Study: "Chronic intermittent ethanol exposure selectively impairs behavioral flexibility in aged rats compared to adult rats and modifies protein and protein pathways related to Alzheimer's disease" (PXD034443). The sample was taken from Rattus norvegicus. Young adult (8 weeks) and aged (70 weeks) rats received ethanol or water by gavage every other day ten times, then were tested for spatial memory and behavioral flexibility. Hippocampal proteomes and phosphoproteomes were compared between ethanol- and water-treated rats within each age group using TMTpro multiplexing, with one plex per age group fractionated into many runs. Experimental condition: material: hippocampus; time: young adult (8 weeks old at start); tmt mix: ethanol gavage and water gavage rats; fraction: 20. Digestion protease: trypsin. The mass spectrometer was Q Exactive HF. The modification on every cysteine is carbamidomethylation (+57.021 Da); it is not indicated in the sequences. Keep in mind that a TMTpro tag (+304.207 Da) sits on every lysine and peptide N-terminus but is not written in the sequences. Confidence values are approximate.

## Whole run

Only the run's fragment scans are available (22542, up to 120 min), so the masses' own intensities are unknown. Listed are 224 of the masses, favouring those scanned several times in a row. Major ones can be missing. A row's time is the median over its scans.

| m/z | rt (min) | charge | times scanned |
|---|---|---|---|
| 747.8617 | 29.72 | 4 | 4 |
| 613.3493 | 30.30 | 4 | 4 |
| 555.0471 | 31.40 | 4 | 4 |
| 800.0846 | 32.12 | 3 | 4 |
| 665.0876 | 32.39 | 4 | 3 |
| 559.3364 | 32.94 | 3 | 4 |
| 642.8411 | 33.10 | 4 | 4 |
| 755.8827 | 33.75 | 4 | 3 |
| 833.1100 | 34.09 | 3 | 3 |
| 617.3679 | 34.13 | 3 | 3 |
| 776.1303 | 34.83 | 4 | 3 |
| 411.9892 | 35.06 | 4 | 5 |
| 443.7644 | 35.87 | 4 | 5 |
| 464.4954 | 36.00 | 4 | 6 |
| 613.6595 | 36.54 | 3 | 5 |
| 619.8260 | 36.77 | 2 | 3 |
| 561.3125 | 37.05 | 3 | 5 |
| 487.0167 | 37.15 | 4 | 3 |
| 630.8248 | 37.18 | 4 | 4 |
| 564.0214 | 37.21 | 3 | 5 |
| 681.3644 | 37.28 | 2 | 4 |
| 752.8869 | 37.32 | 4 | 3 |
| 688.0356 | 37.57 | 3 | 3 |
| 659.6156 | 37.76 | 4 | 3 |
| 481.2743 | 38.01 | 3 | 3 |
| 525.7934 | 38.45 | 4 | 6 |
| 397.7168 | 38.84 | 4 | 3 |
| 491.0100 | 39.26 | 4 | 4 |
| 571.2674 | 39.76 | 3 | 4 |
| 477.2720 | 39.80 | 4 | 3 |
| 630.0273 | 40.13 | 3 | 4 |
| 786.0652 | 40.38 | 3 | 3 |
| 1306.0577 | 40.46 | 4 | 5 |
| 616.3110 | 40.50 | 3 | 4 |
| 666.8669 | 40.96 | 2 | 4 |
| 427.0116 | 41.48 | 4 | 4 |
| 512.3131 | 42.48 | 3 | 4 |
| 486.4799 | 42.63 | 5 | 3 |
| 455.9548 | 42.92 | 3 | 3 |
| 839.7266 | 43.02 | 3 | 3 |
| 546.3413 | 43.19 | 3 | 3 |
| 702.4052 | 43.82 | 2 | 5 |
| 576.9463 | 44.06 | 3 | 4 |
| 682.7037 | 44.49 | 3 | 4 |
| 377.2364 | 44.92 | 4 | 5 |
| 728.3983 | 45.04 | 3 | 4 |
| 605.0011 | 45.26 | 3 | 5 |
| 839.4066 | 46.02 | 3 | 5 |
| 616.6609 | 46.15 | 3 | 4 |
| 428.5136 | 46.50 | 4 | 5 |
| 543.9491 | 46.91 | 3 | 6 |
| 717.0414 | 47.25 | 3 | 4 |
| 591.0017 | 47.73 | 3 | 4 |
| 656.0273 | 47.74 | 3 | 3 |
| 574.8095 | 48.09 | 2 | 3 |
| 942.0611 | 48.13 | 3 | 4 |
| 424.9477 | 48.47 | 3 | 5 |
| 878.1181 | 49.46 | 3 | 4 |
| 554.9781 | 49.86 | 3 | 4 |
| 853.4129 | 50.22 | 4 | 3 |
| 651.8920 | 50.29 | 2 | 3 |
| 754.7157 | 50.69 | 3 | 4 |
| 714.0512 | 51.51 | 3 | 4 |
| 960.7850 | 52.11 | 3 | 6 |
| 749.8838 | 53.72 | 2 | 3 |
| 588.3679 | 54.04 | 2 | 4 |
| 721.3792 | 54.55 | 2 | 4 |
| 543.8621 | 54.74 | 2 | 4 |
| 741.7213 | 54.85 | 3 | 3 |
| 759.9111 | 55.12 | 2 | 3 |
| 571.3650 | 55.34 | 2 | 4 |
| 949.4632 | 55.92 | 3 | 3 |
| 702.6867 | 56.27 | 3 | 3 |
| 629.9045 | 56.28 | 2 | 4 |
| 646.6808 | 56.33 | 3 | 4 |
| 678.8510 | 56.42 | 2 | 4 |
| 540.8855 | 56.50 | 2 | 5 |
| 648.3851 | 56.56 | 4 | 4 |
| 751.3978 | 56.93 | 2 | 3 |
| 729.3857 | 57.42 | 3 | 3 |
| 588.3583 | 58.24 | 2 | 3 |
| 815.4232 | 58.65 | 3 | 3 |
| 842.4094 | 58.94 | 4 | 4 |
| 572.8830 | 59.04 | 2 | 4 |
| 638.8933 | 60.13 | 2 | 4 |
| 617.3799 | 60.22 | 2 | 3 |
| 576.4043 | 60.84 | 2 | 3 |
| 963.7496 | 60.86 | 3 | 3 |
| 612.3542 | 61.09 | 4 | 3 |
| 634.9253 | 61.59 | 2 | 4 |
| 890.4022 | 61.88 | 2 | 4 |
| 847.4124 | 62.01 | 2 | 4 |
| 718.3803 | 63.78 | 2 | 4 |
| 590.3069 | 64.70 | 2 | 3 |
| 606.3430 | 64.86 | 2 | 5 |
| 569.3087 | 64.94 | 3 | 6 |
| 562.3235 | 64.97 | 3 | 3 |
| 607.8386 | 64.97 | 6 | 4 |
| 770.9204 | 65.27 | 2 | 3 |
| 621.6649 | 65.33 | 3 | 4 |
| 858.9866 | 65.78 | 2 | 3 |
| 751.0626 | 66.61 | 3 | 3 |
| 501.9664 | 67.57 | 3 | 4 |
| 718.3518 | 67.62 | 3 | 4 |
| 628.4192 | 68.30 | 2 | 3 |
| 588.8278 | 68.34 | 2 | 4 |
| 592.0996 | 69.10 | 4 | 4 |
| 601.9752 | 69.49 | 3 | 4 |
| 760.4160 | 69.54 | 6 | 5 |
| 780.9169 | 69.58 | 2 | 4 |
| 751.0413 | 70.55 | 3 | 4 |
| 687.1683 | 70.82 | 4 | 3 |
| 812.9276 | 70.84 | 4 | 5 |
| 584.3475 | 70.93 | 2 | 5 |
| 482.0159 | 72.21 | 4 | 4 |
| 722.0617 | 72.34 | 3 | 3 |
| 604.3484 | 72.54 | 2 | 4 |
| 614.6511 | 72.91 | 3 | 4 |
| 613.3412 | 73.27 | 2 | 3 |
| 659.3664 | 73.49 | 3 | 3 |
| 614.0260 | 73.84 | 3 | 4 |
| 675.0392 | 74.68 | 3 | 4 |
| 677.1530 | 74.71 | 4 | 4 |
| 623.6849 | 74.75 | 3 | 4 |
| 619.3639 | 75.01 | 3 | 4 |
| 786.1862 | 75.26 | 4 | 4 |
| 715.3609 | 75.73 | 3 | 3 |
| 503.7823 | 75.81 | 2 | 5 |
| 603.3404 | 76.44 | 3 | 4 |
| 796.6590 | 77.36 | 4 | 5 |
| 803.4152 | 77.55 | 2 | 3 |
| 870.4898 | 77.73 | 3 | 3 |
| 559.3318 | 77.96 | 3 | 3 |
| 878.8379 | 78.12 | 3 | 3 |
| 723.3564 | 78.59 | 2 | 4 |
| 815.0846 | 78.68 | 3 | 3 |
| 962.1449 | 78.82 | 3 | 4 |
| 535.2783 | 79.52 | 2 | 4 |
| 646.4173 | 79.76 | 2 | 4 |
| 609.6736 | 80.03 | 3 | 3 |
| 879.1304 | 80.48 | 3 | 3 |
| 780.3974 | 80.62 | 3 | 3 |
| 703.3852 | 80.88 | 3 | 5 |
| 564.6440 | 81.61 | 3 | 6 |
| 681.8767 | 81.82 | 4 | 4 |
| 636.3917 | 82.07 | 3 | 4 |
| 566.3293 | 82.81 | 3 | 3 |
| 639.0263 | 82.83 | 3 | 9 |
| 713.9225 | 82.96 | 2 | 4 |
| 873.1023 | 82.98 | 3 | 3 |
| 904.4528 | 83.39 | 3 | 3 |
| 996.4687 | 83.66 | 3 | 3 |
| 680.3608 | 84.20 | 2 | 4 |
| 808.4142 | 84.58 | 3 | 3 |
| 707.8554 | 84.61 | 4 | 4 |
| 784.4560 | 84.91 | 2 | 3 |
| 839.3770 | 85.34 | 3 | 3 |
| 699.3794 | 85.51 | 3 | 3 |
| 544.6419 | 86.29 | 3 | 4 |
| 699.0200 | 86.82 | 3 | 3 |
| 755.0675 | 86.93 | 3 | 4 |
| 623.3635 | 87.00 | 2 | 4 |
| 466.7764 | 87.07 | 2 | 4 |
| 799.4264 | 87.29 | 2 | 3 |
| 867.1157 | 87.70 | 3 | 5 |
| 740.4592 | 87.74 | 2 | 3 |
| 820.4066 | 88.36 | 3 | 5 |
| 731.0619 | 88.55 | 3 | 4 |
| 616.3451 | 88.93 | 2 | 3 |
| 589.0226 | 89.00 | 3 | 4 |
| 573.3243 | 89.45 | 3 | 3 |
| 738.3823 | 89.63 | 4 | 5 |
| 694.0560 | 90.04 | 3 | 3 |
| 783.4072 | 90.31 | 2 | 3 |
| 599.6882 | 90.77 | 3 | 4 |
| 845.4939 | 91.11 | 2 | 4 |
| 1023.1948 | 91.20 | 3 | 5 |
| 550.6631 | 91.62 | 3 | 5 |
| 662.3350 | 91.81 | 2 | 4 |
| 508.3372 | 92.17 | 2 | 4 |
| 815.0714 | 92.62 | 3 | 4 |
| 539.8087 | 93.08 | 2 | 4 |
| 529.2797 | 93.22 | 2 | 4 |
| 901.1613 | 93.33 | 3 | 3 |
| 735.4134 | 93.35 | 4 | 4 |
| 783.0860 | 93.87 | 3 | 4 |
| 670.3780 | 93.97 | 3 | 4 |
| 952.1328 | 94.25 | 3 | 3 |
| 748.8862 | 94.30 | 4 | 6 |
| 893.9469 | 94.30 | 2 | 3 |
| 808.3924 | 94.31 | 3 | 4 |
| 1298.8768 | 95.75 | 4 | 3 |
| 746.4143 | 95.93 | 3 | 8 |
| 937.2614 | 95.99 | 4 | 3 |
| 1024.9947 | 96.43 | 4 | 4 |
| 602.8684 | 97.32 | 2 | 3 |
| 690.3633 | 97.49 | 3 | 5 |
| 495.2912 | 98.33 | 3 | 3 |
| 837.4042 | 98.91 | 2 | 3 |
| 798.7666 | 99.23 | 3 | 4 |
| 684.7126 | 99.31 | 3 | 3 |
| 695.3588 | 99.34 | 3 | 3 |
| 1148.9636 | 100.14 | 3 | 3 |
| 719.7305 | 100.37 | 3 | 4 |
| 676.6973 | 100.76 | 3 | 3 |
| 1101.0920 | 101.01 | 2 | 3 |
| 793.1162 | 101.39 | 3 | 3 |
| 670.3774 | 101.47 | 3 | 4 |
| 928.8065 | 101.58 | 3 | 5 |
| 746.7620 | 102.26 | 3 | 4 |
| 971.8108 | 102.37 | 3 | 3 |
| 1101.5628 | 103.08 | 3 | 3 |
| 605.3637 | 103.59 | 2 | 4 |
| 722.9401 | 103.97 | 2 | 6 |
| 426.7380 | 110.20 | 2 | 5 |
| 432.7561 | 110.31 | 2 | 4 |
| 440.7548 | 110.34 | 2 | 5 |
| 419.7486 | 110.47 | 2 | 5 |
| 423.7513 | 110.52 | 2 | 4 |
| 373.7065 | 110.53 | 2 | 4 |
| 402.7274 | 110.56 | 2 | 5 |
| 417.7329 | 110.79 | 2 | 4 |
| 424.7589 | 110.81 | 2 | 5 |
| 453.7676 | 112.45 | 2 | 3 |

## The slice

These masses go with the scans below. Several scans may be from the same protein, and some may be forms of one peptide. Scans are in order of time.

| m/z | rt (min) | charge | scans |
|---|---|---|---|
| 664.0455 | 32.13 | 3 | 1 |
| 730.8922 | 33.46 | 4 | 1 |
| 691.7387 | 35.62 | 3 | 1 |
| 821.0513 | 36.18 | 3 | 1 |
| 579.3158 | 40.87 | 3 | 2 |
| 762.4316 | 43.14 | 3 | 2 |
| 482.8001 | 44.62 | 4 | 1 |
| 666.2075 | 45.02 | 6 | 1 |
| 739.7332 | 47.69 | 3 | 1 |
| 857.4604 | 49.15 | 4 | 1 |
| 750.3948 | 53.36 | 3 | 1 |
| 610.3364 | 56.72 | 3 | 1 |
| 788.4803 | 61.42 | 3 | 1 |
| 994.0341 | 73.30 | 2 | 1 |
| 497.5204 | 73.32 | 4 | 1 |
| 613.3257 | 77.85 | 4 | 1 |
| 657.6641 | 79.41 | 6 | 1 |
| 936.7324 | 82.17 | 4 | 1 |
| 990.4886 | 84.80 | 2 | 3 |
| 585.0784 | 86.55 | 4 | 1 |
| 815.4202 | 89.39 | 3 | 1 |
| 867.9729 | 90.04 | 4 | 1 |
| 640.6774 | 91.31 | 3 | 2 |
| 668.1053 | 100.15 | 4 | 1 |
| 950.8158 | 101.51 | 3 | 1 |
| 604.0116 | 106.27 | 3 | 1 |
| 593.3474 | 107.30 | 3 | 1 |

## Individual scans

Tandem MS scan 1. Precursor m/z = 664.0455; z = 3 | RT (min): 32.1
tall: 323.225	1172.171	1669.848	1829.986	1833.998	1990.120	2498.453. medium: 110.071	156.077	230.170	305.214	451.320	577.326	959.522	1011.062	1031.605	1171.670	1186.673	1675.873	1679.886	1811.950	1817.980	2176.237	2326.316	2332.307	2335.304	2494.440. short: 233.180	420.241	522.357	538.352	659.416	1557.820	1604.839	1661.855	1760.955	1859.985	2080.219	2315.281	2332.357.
Peak assignments: 451.320 = y1 +K; 538.352 = y2 +S; 1031.605 = y7; 577.326 = b3 +GSQ; 959.522 = b6 +PER; 1990.120 = precursor; 305.214 = tag ion
Best hit: GSQPERPPEAVSK, probability 90%
From: Nuclear speckle splicing regulatory protein 1 (Nsrp1, Q4FZU3)

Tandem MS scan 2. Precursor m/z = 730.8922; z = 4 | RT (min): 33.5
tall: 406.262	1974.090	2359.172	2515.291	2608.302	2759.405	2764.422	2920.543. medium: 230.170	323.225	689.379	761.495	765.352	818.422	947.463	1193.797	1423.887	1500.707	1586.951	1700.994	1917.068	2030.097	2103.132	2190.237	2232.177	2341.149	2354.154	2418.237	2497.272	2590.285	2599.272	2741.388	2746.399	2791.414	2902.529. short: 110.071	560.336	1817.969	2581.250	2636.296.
Peak assignments: 761.495 = y4; 1193.797 = y5 +K; 1423.887 = y7 +TE; 1586.951 = y8 +Y; 1700.994 = y9 +N; 1917.068 = y11 +SE; 1974.090 = y12 +G; 2103.132 = y13 +E; 2232.177 = y14 +E; 2418.237 = y16 +GE; 2515.291 = y17 +P; 406.262 = b1 +T; 560.336 = b3 +PG; 689.379 = b4 +E; 818.422 = b5 +E; 947.463 = b6 +E; 2497.272 = y17-H2O; 2920.543 = precursor
Best hit: TPGEEEGSENYTEKPGKR, probability 99%
From: Calmin (Clmn, A0A8I5ZQ75)

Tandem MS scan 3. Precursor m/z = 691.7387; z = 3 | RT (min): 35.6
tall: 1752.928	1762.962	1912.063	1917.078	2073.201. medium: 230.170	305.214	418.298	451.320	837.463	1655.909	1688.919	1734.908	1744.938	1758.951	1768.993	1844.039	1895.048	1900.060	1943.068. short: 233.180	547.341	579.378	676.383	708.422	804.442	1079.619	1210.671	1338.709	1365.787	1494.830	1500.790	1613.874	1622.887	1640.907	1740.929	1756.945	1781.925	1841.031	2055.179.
Peak assignments: 451.320 = y1 +K; 579.378 = y2 +Q; 708.422 = y3 +E; 837.463 = y4 +E; 1655.909 = y8; 418.298 = b1 +I; 547.341 = b2 +E; 676.383 = b3 +E; 804.442 = b4 +Q; 1365.787 = b6 +KE; 1494.830 = b7 +E; 1622.887 = b8 +Q; 2073.201 = precursor; 305.214 = tag ion
Best hit: IEEQKEEQK, probability 90%
From: Cell division cycle and apoptosis regulator protein 1 (Ccar1, D4A2P1)

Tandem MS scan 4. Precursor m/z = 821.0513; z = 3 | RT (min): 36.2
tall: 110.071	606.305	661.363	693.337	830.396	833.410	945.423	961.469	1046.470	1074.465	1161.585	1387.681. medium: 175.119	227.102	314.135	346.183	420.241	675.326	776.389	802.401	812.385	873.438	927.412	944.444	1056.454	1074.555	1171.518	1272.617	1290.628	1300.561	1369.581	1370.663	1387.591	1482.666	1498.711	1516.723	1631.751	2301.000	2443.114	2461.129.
Peak assignments: 175.119 = y1 +R; 346.183 = y3 +GN; 661.363 = y6 +TTL; 776.389 = y7 +D; 833.410 = y8 +G; 961.469 = y9 +Q; 1074.555 = y10 +L; 1161.585 = y11 +S; 1290.628 = y12 +E; 1387.681 = y13 +P; 1516.723 = y14 +E; 1631.751 = y15 +D; 420.241 = b1 +D; 606.305 = b3 +GE; 693.337 = b4 +S; 830.396 = b5 +H; 945.423 = b6 +D; 1074.465 = b7 +E; 1171.518 = b8 +P; 1300.561 = b9 +E; 1387.591 = b10 +S; 944.444 = y9-NH3; 1272.617 = y12-H2O; 1370.663 = y13-NH3; 1498.711 = y14-H2O; 675.326 = b4-H2O; 812.385 = b5-H2O; 927.412 = b6-H2O; 1056.454 = b7-H2O; 1369.581 = b10-H2O; 1482.666 = b11-H2O; 802.401 = a5; 1046.470 = a7; 2461.129 = precursor; 227.102 = internal-EP; 314.135 = internal-PES; 110.071 = Imm-H
Best hit: DGESHDEPESLQGDTTLGNR, probability 99%
From: Cell division cycle and apoptosis regulator protein 1 (Ccar1, D4A2P1)

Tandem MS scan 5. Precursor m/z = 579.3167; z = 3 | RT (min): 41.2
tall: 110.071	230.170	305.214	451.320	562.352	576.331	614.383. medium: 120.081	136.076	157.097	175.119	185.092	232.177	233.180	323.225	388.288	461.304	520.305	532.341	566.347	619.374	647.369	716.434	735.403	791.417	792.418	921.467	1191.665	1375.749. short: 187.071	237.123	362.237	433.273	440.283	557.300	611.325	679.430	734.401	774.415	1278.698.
Peak assignments: 451.320 = y1 +K; 614.383 = y2 +Y; 362.237 = b1 +G; 461.304 = b2 +V; 576.331 = b3 +D; 647.369 = b4 +A; 734.401 = b5 +S; 791.417 = b6 +G; 619.374 = a4; 136.076 = Imm-Y; 305.214 = tag ion
Best hit: GVDASGETTYK, probability 99%
From: Phosphatidylinositol 4-phosphate 5-kinase type-1 gamma (Pip5k1c, Q5I6B8)

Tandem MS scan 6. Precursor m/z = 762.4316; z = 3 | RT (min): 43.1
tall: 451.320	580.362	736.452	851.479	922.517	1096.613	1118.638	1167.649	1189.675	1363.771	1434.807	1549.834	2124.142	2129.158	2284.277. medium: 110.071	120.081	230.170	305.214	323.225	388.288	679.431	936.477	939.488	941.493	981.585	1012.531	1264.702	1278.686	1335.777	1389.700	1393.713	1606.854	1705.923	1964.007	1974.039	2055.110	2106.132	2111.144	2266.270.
Peak assignments: 451.320 = y1 +K; 580.362 = y2 +E; 679.431 = y3 +V; 736.452 = y4 +G; 851.479 = y5 +D; 922.517 = y6 +A; 1118.638 = y8 +PV; 1189.675 = y9 +A; 981.585 = b3 +EKD; 1096.613 = b4 +D; 1167.649 = b5 +A; 1264.702 = b6 +P; 1363.771 = b7 +V; 1434.807 = b8 +A; 1549.834 = b9 +D; 1606.854 = b10 +G; 1705.923 = b11 +V; 1335.777 = a7; 305.214 = tag ion
Best hit: EKDDAPVADGVEK, probability 99%
From: Neuromodulin (Gap43, P07936)

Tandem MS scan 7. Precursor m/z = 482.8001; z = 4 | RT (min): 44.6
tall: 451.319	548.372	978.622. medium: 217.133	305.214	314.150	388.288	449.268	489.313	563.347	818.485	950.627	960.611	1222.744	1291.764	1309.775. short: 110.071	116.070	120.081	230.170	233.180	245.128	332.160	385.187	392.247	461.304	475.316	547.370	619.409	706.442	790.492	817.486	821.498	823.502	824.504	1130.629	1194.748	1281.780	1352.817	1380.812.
Peak assignments: 451.319 = y1 +K; 548.372 = y2 +P; 619.409 = y3 +A; 706.442 = y4 +S; 392.247 = b1 +S; 449.268 = b2 +G; 978.622 = b4 +PK; 1222.744 = b6 +PF; 1309.775 = b7 +S; 1380.812 = b8 +A; 960.611 = b4-H2O; 1291.764 = b7-H2O; 950.627 = a4; 1194.748 = a6; 1281.780 = a7; 1352.817 = a8; 217.133 = internal-PF-CO; 245.128 = internal-PF; 314.150 = internal-PFS-H2O; 332.160 = internal-PFS; 120.081 = Imm-F; 305.214 = tag ion
Best hit: SGPKPFSAPK, probability 99%
From: Adenylyl cyclase-associated protein 1 (Cap1, Q08163)

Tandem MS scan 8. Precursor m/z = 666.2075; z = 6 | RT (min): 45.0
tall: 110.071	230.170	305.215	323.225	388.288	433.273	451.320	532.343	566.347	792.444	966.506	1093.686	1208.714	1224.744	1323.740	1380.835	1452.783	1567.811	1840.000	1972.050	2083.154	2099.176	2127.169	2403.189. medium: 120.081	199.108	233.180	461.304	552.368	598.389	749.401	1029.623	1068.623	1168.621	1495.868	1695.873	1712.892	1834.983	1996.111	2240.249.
Peak assignments: 451.320 = y1 +K; 566.347 = y2 +D; 792.444 = y4 +PE; 1224.744 = y5 +K; 1380.835 = y7 +GV; 1495.868 = y8 +D; 433.273 = b1 +Q; 532.343 = b2 +V; 1093.686 = b4 +EK; 2127.169 = b10; 305.215 = tag ion
Best hit: QVEKNDEDQKIEQDGVKPEDK, probability 99%
From: Neuromodulin (Gap43, P07936)

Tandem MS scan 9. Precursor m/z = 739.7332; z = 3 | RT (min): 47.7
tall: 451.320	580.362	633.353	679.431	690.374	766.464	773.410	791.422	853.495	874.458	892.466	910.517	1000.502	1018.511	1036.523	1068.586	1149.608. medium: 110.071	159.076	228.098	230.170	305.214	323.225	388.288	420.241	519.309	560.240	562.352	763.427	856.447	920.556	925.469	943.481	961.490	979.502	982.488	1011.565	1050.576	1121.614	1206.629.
Peak assignments: 451.320 = y1 +K; 580.362 = y2 +E; 679.431 = y3 +V; 766.464 = y4 +S; 853.495 = y5 +S; 910.517 = y6 +G; 1011.565 = y7 +T; 1068.586 = y8 +G; 420.241 = b1 +D; 519.309 = b2 +V; 633.353 = b3 +N; 690.374 = b4 +G; 791.422 = b5 +T; 892.466 = b6 +T; 979.502 = b7 +S; 1036.523 = b8 +G; 1149.608 = b9 +I; 1206.629 = b10 +G; 562.352 = y2-H2O; 1050.576 = y8-H2O; 773.410 = b5-H2O; 874.458 = b6-H2O; 961.490 = b7-H2O; 1018.511 = b8-H2O; 763.427 = a5; 1121.614 = a9; 159.076 = internal-GT; 305.214 = tag ion
Best hit: DVNGTTSGIGTGSSVEK, probability 99%
From: Sodium channel protein type 1 subunit alpha (Scn1a, P04774)

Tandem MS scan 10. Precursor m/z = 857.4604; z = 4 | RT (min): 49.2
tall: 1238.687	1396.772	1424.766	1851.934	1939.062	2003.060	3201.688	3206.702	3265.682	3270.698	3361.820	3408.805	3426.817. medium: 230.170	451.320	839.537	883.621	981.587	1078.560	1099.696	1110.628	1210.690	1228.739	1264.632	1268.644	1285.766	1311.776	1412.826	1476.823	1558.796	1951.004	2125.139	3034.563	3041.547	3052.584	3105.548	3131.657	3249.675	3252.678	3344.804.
Peak assignments: 451.320 = y1 +K; 883.621 = y2 +K; 1099.696 = y4 +TD; 1228.739 = y5 +E; 1476.823 = y7 +TM[Oxidation]; 2003.060 = y12; 981.587 = b3 +DKE; 1110.628 = b4 +E; 1238.687 = b5 +Q; 1424.766 = b6 +W; 1851.934 = b10; 1951.004 = b11 +V; 1311.776 = y6-CH4SO; 1412.826 = y7-CH4SO; 1939.062 = y12-CH4SO; 2125.139 = y13-CH4SO; 1210.690 = a5; 1396.772 = a6; 3426.817 = precursor
Best hit: DKEEQWPSNEVTM[Oxidation]ETDKK, probability 99%
From: Family with sequence similarity 114, member A2 (Fam114a2, A0ABK0LAK6)

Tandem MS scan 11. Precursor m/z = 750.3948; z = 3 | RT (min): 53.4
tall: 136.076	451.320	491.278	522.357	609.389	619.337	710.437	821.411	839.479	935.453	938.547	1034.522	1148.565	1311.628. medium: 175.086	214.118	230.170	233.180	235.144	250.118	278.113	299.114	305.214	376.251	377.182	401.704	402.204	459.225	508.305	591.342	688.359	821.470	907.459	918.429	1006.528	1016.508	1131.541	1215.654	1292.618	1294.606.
Peak assignments: 451.320 = y1 +K; 522.357 = y2 +A; 609.389 = y3 +S; 710.437 = y4 +T; 839.479 = y5 +E; 938.547 = y6 +V; 1215.654 = y8 +NY; 376.251 = b1 +A; 491.278 = b2 +D; 619.337 = b3 +Q; 821.411 = b4 +W[Oxidation]; 935.453 = b5 +N; 1034.522 = b6 +V; 1148.565 = b7 +N; 1311.628 = b8 +Y; 821.470 = y5-H2O; 918.429 = b5-NH3; 1016.508 = b6-H2O; 1131.541 = b7-NH3; 1294.606 = b8-NH3; 591.342 = a3; 907.459 = a5; 1006.528 = a6; 214.118 = internal-NV; 250.118 = internal-NY-CO; 278.113 = internal-NY; 377.182 = internal-VNY; 136.076 = Imm-Y; 305.214 = tag ion
Best hit: ADQW[Oxidation]NVNYVETSAK, probability 90%
From: Ras-related protein Ral-A (Rala, P63322)

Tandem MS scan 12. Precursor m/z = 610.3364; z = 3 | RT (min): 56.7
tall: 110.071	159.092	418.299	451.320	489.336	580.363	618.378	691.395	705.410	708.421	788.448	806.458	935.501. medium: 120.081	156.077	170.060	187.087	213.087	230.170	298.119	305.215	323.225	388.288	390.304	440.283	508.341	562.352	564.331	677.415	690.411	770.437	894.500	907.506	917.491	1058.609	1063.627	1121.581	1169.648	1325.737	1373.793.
Peak assignments: 451.320 = y1 +K; 580.363 = y2 +E; 708.421 = y3 +Q; 894.500 = y4 +W; 418.299 = b1 +I; 489.336 = b2 +A; 618.378 = b3 +E; 705.410 = b4 +S; 806.458 = b5 +T; 935.501 = b6 +E; 1121.581 = b7 +W; 562.352 = y2-H2O; 690.411 = y3-H2O; 691.395 = y3-NH3; 788.448 = b5-H2O; 917.491 = b6-H2O; 390.304 = a1; 677.415 = a4; 907.506 = a6; 159.092 = Imm-W; 305.215 = tag ion
Best hit: IAESTEWQEK, probability 99%
From: Golgin B1 (Golgb1, G3V6A8)

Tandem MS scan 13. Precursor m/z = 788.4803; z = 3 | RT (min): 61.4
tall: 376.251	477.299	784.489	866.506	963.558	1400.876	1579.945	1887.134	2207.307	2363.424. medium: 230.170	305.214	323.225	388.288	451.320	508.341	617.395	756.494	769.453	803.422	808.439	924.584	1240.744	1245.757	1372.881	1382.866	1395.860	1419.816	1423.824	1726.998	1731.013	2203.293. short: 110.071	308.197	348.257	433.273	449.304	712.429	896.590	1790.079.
Peak assignments: 451.320 = y1 +K; 508.341 = y2 +G; 712.429 = y4 +GF; 769.453 = y5 +G; 866.506 = y6 +P; 963.558 = y7 +P; 1395.860 = y8 +K; 1579.945 = y10 +PS; 1790.079 = y12 +PI; 1887.134 = y13 +P; 376.251 = b1 +A; 477.299 = b2 +T; 784.489 = b5 +PPI; 1400.876 = b8 +PSK; 1382.866 = b8-H2O; 348.257 = a1; 449.304 = a2; 756.494 = a5; 1372.881 = a8; 2363.424 = precursor; 308.197 = internal-PPI; 617.395 = internal-PSK; 924.584 = internal-PPIPSK; 305.214 = tag ion
Best hit: ATPPIPSKPPGGFGK, probability 99%
From: SH3 and PX domains 2A (Sh3pxd2a, A0ABK0LP68)

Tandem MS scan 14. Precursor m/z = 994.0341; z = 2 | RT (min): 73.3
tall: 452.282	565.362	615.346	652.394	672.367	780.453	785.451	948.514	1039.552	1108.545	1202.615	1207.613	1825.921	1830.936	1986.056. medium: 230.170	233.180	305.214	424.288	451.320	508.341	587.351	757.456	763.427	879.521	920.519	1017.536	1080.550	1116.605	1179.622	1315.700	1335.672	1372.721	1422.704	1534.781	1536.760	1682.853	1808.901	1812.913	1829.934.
Peak assignments: 451.320 = y1 +K; 508.341 = y2 +G; 565.362 = y3 +G; 652.394 = y4 +S; 780.453 = y5 +Q; 879.521 = y6 +V; 1039.552 = y7 +C; 1202.615 = y8 +Y; 1315.700 = y9 +L; 1372.721 = y10 +G; 452.282 = b1 +F; 615.346 = b2 +Y; 672.367 = b3 +G; 785.451 = b4 +L; 948.514 = b5 +Y; 1108.545 = b6 +C; 1207.613 = b7 +V; 1335.672 = b8 +Q; 1422.704 = b9 +S; 1536.760 = b11 +GG; 763.427 = y5-NH3; 424.288 = a1; 587.351 = a2; 757.456 = a4; 920.519 = a5; 1080.550 = a6; 1179.622 = a7; 305.214 = tag ion
Best hit: FYGLYCVQSGGK, probability 99%
From: Phosphatidylinositol 4-phosphate 5-kinase type-1 gamma (Pip5k1c, Q5I6B8)

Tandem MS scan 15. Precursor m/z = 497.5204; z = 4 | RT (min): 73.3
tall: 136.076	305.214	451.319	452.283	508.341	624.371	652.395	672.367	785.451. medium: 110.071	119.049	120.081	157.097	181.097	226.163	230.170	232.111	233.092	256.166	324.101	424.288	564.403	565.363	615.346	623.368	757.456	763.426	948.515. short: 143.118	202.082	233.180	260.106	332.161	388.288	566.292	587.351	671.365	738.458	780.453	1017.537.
The same neutral mass as scan 14, in a different charge state and at about the same time. Recurring here: that scan's b3, b4, b5, y1, y2, y3, y4 and y5.
Peak assignments: 451.319 = y1 +K; 226.163 = y1²⁺; 508.341 = y2 +G; 565.363 = y3 +G; 652.395 = y4 +S; 780.453 = y5 +Q; 452.283 = b1 +F; 615.346 = b2 +Y; 672.367 = b3 +G; 785.451 = b4 +L; 948.515 = b5 +Y; 763.426 = y5-NH3; 424.288 = a1; 587.351 = a2; 757.456 = a4; 202.082 = internal-SGG; 232.111 = internal-CV-CO; 260.106 = internal-CV; 324.101 = internal-YC; 120.081 = Imm-F; 136.076 = Imm-Y; 305.214 = tag ion
Best hit: FYGLYCVQSGGK, probability 99%
From: Phosphatidylinositol 4-phosphate 5-kinase type-1 gamma (Pip5k1c, Q5I6B8)

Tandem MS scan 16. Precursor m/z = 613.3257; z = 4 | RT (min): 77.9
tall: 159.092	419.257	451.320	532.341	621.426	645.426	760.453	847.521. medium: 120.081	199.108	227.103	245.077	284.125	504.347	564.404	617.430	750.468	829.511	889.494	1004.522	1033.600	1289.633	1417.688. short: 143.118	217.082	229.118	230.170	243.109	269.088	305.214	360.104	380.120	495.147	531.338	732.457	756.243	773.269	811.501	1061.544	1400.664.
Peak assignments: 451.320 = y1 +K; 564.404 = y2 +L; 621.426 = y3 +G; 750.468 = y4 +E; 847.521 = y5 +P; 1033.600 = y6 +W; 419.257 = b1 +N; 532.341 = b2 +L; 645.426 = b3 +I; 760.453 = b4 +D; 889.494 = b5 +E; 1004.522 = b6 +D; 1061.544 = b7 +G; 1289.633 = b9 +NN; 1417.688 = b10 +Q; 732.457 = y4-H2O; 829.511 = y5-H2O; 1400.664 = b10-NH3; 504.347 = a2; 617.430 = a3; 199.108 = internal-PE-CO; 217.082 = internal-DE-CO; 227.103 = internal-PE; 229.118 = internal-ID; 243.109 = internal-NQ; 245.077 = internal-DE; 284.125 = internal-PEG; 360.104 = internal-DED; 159.092 = Imm-W; 305.214 = tag ion
Best hit: NLIDEDGNNQWPEGLK, probability 99%
From: Importin 5 (Ipo5, A0ABK0LAL4)

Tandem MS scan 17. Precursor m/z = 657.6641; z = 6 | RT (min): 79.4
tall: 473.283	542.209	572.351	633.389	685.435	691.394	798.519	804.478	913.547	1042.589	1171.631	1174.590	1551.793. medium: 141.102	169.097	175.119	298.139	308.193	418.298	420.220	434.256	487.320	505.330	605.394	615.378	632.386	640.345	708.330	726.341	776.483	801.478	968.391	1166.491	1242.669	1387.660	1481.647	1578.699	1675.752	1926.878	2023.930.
Peak assignments: no assignments
Best hit: not identified

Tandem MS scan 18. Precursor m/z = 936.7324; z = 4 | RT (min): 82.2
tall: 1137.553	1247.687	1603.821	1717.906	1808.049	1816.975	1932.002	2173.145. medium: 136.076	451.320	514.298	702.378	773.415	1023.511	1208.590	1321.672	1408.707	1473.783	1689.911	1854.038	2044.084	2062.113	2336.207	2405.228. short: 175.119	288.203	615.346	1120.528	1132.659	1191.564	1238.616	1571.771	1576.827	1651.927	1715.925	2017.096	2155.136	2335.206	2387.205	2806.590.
Peak assignments: 175.119 = y1 +R; 288.203 = y2 +L; 514.298 = y4 +PE; 615.346 = y5 +T; 702.378 = y6 +S; 773.415 = y7 +A; 1023.511 = y9 +SY; 1137.553 = y10 +N; 1208.590 = y11 +A; 1321.672 = y12 +L; 1408.707 = y13 +S; 1571.771 = y14 +Y; 1132.659 = b4; 1247.687 = b5 +D; 1473.783 = b7 +PE; 1717.906 = b9 +ML; 1816.975 = b10 +V; 1932.002 = b11 +D; 2173.145 = b13 +LQ; 2336.207 = b14 +Y; 1120.528 = y10-NH3; 1191.564 = y11-NH3; 2155.136 = b13-H2O; 2405.228 = b15-H2O; 1689.911 = a9; 136.076 = Imm-Y
Best hit: EHEKDPEMLVDLQYSLANSYASTPELR, probability 99%
From: Dedicator of cytokinesis 10 (Dock10, A0ABK0KZN9)

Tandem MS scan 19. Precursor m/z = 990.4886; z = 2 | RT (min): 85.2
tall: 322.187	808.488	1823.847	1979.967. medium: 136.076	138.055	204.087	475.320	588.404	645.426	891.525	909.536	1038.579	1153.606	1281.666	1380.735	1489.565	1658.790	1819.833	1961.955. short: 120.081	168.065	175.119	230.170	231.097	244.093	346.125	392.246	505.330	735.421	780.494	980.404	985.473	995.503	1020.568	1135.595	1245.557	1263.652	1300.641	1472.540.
Peak assignments: 175.119 = y1 +R; 322.187 = y2 +F; 985.473 = y9; 1245.557 = y11 +ME; 392.246 = b1 +S; 505.330 = b2 +I; 735.421 = b4 +TE; 995.503 = b6 +ME; 1300.641 = b9 +SFA; 1658.790 = b13; 1979.967 = precursor; 120.081 = Imm-F
Best hit: SITEMESFAATADFR, probability 99%
From: Ras-related protein Ral-A (Rala, P63322)

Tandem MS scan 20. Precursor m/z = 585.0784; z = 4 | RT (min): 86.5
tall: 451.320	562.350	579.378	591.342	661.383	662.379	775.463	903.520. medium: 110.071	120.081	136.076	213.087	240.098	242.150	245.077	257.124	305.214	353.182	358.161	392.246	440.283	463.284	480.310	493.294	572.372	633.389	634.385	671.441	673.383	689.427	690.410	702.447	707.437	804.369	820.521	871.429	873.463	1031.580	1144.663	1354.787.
Peak assignments: 451.320 = y1 +K; 579.378 = y2 +Q; 707.437 = y3 +Q; 820.521 = y4 +L; 392.246 = b1 +S; 463.284 = b2 +A; 591.342 = b3 +Q; 662.379 = b4 +A; 775.463 = b5 +L; 903.520 = b6 +Q; 1031.580 = b7 +Q; 1144.663 = b8 +L; 562.350 = y2-NH3; 689.427 = y3-H2O; 690.410 = y3-NH3; 634.385 = a4; 242.150 = internal-LQ; 245.077 = internal-ED; 257.124 = internal-QQ; 358.161 = internal-LED; 305.214 = tag ion
Best hit: SAQALQQLEDELQQK, probability 99%
From: Golgin B1 (Golgb1, G3V6A8)

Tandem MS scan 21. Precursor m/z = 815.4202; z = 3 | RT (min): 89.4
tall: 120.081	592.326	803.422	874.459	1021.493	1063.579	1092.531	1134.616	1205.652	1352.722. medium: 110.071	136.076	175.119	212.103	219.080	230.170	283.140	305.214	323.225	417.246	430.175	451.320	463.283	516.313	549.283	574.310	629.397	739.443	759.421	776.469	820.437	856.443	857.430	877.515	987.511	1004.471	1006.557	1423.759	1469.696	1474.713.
Peak assignments: 175.119 = y1 +R; 417.246 = y3 +LE; 516.313 = y4 +V; 629.397 = y5 +L; 776.469 = y6 +F; 877.515 = y7 +T; 1006.557 = y8 +E; 1063.579 = y9 +G; 1134.616 = y10 +A; 1205.652 = y11 +A; 1352.722 = y12 +F; 1423.759 = y13 +A; 463.283 = b2 +SA; 592.326 = b3 +E; 803.422 = b5 +PN; 874.459 = b6 +A; 1021.493 = b7 +M[Oxidation]; 1092.531 = b8 +A; 574.310 = b3-H2O; 856.443 = b6-H2O; 857.430 = b6-NH3; 1004.471 = b7-NH3; 212.103 = internal-PN; 219.080 = internal-AM[Oxidation]; 283.140 = internal-PNA; 430.175 = internal-PNAM[Oxidation]; 120.081 = Imm-F; 305.214 = tag ion
Best hit: SAEPNAM[Oxidation]AFAAGETFLVLER, probability 99%
From: NCK interacting protein with SH3 domain (Nckipsd, D3ZWX4)

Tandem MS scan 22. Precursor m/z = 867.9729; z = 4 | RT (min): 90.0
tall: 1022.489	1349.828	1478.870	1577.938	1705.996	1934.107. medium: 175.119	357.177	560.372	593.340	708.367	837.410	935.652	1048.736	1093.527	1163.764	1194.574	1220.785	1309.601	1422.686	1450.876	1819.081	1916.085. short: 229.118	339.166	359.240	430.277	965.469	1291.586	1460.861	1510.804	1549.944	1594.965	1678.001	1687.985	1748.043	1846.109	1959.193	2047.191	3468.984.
Peak assignments: 175.119 = y1 +R; 359.240 = y3 +AI; 430.277 = y4 +A; 593.340 = y5 +Y; 708.367 = y6 +D; 837.410 = y7 +E; 965.469 = y8 +Q; 1022.489 = y9 +G; 1093.527 = y10 +A; 1194.574 = y11 +T; 1309.601 = y12 +D; 1422.686 = y13 +L; 935.652 = b3 +KVV; 1048.736 = b4 +L; 1163.764 = b5 +D; 1220.785 = b6 +G; 1349.828 = b7 +E; 1478.870 = b8 +E; 1577.938 = b9 +V; 1705.996 = b10 +Q; 1819.081 = b11 +I; 1934.107 = b12 +D; 2047.191 = b13 +I; 1291.586 = y12-H2O; 1460.861 = b8-H2O; 1687.985 = b10-H2O; 1916.085 = b12-H2O; 1450.876 = a8; 1549.944 = a9; 1678.001 = a10; 229.118 = internal-LD; 339.166 = internal-EVQ-H2O; 357.177 = internal-EVQ
Best hit: KVVLDGEEVQIDILDTAGQEDYAAIR, probability 99%
From: Ras-related protein Ral-A (Rala, P63322) (or a close relative)

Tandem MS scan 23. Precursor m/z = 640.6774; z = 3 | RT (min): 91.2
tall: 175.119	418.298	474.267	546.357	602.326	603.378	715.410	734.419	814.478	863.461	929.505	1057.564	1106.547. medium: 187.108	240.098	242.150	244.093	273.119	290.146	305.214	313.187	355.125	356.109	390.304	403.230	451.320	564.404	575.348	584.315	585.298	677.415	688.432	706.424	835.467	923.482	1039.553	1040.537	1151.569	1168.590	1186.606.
Peak assignments: 175.119 = y1 +R; 290.146 = y2 +D; 403.230 = y3 +I; 474.267 = y4 +A; 602.326 = y5 +Q; 715.410 = y6 +L; 814.478 = y7 +V; 929.505 = y8 +D; 1057.564 = y9 +Q; 1186.606 = y10 +E; 418.298 = b1 +L; 546.357 = b2 +Q; 603.378 = b3 +G; 734.419 = b4 +M; 863.461 = b5 +E; 1106.547 = b7 +QD; 273.119 = y2-NH3; 584.315 = y5-H2O; 585.298 = y5-NH3; 1039.553 = y9-H2O; 1040.537 = y9-NH3; 1168.590 = y10-H2O; 390.304 = a1; 706.424 = a4; 835.467 = a5; 242.150 = internal-LQ; 244.093 = internal-QD; 313.187 = internal-LQA; 305.214 = tag ion
Best hit: LQGMEQDVLQAIDR, probability 99%
From: NCK interacting protein with SH3 domain (Nckipsd, D3ZWX4)

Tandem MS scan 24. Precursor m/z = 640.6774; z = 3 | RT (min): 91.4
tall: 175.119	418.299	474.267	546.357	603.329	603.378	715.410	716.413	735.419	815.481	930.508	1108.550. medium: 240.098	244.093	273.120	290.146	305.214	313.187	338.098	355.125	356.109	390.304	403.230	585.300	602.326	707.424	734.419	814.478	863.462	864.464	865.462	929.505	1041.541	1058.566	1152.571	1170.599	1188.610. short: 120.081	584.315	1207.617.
Same precursor as scan 23 and at about the same time. Shared peaks include that scan's y1, y2, y3, y4, y5, y6, y7 and y8.
Peak assignments: 175.119 = y1 +R; 290.146 = y2 +D; 403.230 = y3 +I; 474.267 = y4 +A; 602.326 = y5 +Q; 715.410 = y6 +L; 814.478 = y7 +V; 929.505 = y8 +D; 418.299 = b1 +L; 546.357 = b2 +Q; 603.378 = b3 +G; 734.419 = b4 +M; 863.462 = b5 +E; 273.120 = y2-NH3; 584.315 = y5-H2O; 585.300 = y5-NH3; 716.413 = b4-H2O; 390.304 = a1; 244.093 = internal-QD; 313.187 = internal-LQA; 305.214 = tag ion
Best hit: LQGMEQDVLQAIDR, probability 99%
From: NCK interacting protein with SH3 domain (Nckipsd, D3ZWX4)

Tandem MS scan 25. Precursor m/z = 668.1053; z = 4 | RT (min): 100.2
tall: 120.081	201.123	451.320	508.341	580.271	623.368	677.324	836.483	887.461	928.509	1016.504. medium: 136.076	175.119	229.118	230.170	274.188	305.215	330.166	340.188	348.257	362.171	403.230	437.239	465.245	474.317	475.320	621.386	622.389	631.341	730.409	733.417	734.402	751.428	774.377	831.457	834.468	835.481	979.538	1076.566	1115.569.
Peak assignments: 451.320 = y1 +K; 508.341 = y2 +G; 623.368 = y3 +D; 751.428 = y4 +Q; 979.538 = y6 +DI; 465.245 = b1 +C; 580.271 = b2 +D; 677.324 = b3 +P; 774.377 = b4 +P; 887.461 = b5 +L; 1016.504 = b6 +E; 1115.569 = b7 +V; 733.417 = y4-H2O; 734.402 = y4-NH3; 201.123 = internal-VT; 229.118 = internal-EV; 330.166 = internal-EVT; 340.188 = internal-PLE; 362.171 = internal-FVD; 437.239 = internal-PPLE; 120.081 = Imm-F; 305.215 = tag ion
Best hit: CDPPLEVTDLFVDIQDGK, probability 99%
From: Calmin (Clmn, A0A8I5ZQ75)

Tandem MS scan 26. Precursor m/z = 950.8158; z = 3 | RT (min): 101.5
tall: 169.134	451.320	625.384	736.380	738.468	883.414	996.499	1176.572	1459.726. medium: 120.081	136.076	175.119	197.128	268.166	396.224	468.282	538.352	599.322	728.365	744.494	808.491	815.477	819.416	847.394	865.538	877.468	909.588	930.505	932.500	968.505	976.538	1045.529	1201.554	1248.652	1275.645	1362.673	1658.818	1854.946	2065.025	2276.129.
Peak assignments: 175.119 = y1 +R; 815.477 = y6; 930.505 = y7 +D; 1045.529 = y8 +D; 1176.572 = y9 +M; 1275.645 = y10 +V; 1362.673 = y11 +S; 1459.726 = y12 +P; 1658.818 = y14 +AQ; 1854.946 = y16 +PV; 736.380 = b4; 883.414 = b5 +M[Oxidation]; 996.499 = b6 +I; 819.416 = b5-CH4SO; 932.500 = b6-CH4SO; 968.505 = a6; 169.134 = internal-PV-CO; 197.128 = internal-PV; 268.166 = internal-PVA; 396.224 = internal-PVAQ
Best hit: QSSEM[Oxidation]IPVAQPSVMDDIEVWLR, probability 99%
From: Target of myb1 like 2 membrane trafficking protein (Tom1l2, A0A8I5ZT36)

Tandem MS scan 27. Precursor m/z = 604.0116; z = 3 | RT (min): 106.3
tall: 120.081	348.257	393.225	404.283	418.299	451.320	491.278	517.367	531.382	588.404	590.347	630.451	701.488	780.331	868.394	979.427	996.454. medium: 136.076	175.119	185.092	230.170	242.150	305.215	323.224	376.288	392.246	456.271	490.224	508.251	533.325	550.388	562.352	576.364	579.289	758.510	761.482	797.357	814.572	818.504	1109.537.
Peak assignments: 175.119 = y1 +R; 393.225 = y3 +AF; 508.251 = y4 +D; 579.289 = y5 +A; 797.357 = y6 +W[Dioxidation]; 868.394 = y7 +A; 996.454 = y8 +Q; 1109.537 = y9 +I; 404.283 = b1 +V; 517.367 = b2 +L; 588.404 = b3 +A; 701.488 = b4 +L; 814.572 = b5 +I; 780.331 = y6-NH3; 979.427 = y8-NH3; 376.288 = a1; 242.150 = internal-IQ; 120.081 = Imm-F; 305.215 = tag ion
Best hit: VLALIQAW[Dioxidation]ADAFR, probability 90%
From: Target of myb1 like 2 membrane trafficking protein (Tom1l2, A0A8I5ZT36)

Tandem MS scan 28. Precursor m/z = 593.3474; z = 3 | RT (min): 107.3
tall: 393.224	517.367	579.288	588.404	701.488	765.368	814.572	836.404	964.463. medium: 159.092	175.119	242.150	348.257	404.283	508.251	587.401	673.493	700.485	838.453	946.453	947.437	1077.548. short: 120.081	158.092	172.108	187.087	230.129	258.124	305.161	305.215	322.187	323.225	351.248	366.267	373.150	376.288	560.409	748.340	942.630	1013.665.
Relative to scan 27, the neutral mass is about 31.99 Da lighter. Shared peaks include scan 27's b2, b3, b4, b5, y1, y3, y4 and y5. Shifted by that mass: that scan's y6 to 765.368, y7 to 836.404, y8 to 964.463, y9 to 1077.548.
Peak assignments: 175.119 = y1 +R; 322.187 = y2 +F; 393.224 = y3 +A; 508.251 = y4 +D; 579.288 = y5 +A; 765.368 = y6 +W; 836.404 = y7 +A; 964.463 = y8 +Q; 1077.548 = y9 +I; 404.283 = b1 +V; 517.367 = b2 +L; 588.404 = b3 +A; 701.488 = b4 +L; 814.572 = b5 +I; 942.630 = b6 +Q; 1013.665 = b7 +A; 158.092 = y1-NH3; 305.161 = y2-NH3; 748.340 = y6-NH3; 946.453 = y8-H2O; 947.437 = y8-NH3; 376.288 = a1; 560.409 = a3; 673.493 = a4; 230.129 = internal-AW-CO; 242.150 = internal-IQ; 258.124 = internal-AW; 373.150 = internal-WAD; 120.081 = Imm-F; 159.092 = Imm-W; 305.215 = tag ion
Best hit: VLALIQAWADAFR, probability 99%
From: Target of myb1 like 2 membrane trafficking protein (Tom1l2, A0A8I5ZT36)

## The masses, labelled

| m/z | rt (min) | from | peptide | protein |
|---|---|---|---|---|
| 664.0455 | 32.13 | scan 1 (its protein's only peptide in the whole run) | GSQPERPPEAVSK | Nsrp1 (rests on one peptide) |
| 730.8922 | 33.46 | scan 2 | TPGEEEGSENYTEKPGKR | Clmn |
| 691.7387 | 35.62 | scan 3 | IEEQKEEQK | Ccar1 |
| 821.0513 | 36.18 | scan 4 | DGESHDEPESLQGDTTLGNR | Ccar1 |
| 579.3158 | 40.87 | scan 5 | GVDASGETTYK | Pip5k1c |
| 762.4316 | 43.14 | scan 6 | EKDDAPVADGVEK | Gap43 |
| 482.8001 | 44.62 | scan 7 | SGPKPFSAPK | Cap1 |
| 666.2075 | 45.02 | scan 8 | QVEKNDEDQKIEQDGVKPEDK | Gap43 |
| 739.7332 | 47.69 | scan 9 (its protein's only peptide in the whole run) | DVNGTTSGIGTGSSVEK | Scn1a (rests on one peptide) |
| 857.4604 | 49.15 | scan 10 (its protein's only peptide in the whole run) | DKEEQWPSNEVTM[Oxidation]ETDKK | Fam114a2 (rests on one peptide) |
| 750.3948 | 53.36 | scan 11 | ADQW[Oxidation]NVNYVETSAK | Rala |
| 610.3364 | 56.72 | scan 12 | IAESTEWQEK | Golgb1 |
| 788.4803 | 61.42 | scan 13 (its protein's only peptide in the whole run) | ATPPIPSKPPGGFGK | Sh3pxd2a (rests on one peptide) |
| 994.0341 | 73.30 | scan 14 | FYGLYCVQSGGK | Pip5k1c |
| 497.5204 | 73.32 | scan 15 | FYGLYCVQSGGK | Pip5k1c |
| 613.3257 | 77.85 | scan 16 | NLIDEDGNNQWPEGLK | Ipo5 |
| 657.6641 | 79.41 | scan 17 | not assigned | - |
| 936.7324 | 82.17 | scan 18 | EHEKDPEMLVDLQYSLANSYASTPELR | Dock10 |
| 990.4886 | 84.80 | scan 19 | SITEMESFAATADFR | Rala |
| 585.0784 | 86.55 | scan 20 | SAQALQQLEDELQQK | Golgb1 |
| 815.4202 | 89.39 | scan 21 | SAEPNAM[Oxidation]AFAAGETFLVLER | Nckipsd |
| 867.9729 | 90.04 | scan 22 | KVVLDGEEVQIDILDTAGQEDYAAIR | Rala (or a close relative) |
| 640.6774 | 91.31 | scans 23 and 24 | LQGMEQDVLQAIDR | Nckipsd |
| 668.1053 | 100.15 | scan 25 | CDPPLEVTDLFVDIQDGK | Clmn |
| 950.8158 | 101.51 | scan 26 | QSSEM[Oxidation]IPVAQPSVMDDIEVWLR | Tom1l2 |
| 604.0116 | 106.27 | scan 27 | VLALIQAW[Dioxidation]ADAFR | Tom1l2 |
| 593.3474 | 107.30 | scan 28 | VLALIQAWADAFR | Tom1l2 |

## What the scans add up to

- Scans 2 and 25: 2 peptides of Calmin (Clmn, A0A8I5ZQ75). These scans cover residues 49-66 and 599-616 of its 1079 residues.
- Scans 3 and 4: 2 peptides of Cell division cycle and apoptosis regulator protein 1 (Ccar1, D4A2P1). These scans cover residues 669-677 and 991-1010 of its 1157 residues.
- Scans 5, 14 and 15: 2 peptides of Phosphatidylinositol 4-phosphate 5-kinase type-1 gamma (Pip5k1c, Q5I6B8). These scans cover residues 62-72 and 220-231 of its 688 residues.
- Scans 6 and 8: 2 peptides of Neuromodulin (Gap43, P07936). These scans cover residues 10-30 and 68-80 of its 226 residues.
- Scans 11, 19 and 22: 3 peptides of Ras-related protein Ral-A (Rala, P63322). These scans cover residues 54-79, 94-108 and 146-159 of its 206 residues. 1 of the peptides could also come from a close relative.
- Scans 12 and 20: 2 peptides of Golgin B1 (Golgb1, G3V6A8). These scans cover residues 415-429 and 1576-1585 of its 3228 residues.
- Scans 21, 23 and 24: 2 peptides of NCK interacting protein with SH3 domain (Nckipsd, D3ZWX4). These scans cover residues 67-86 and 113-126 of its 771 residues.
- Scans 26, 27 and 28: 2 peptides of Target of myb1 like 2 membrane trafficking protein (Tom1l2, A0A8I5ZT36). These scans cover residues 134-146 and 439-460 of its 524 residues.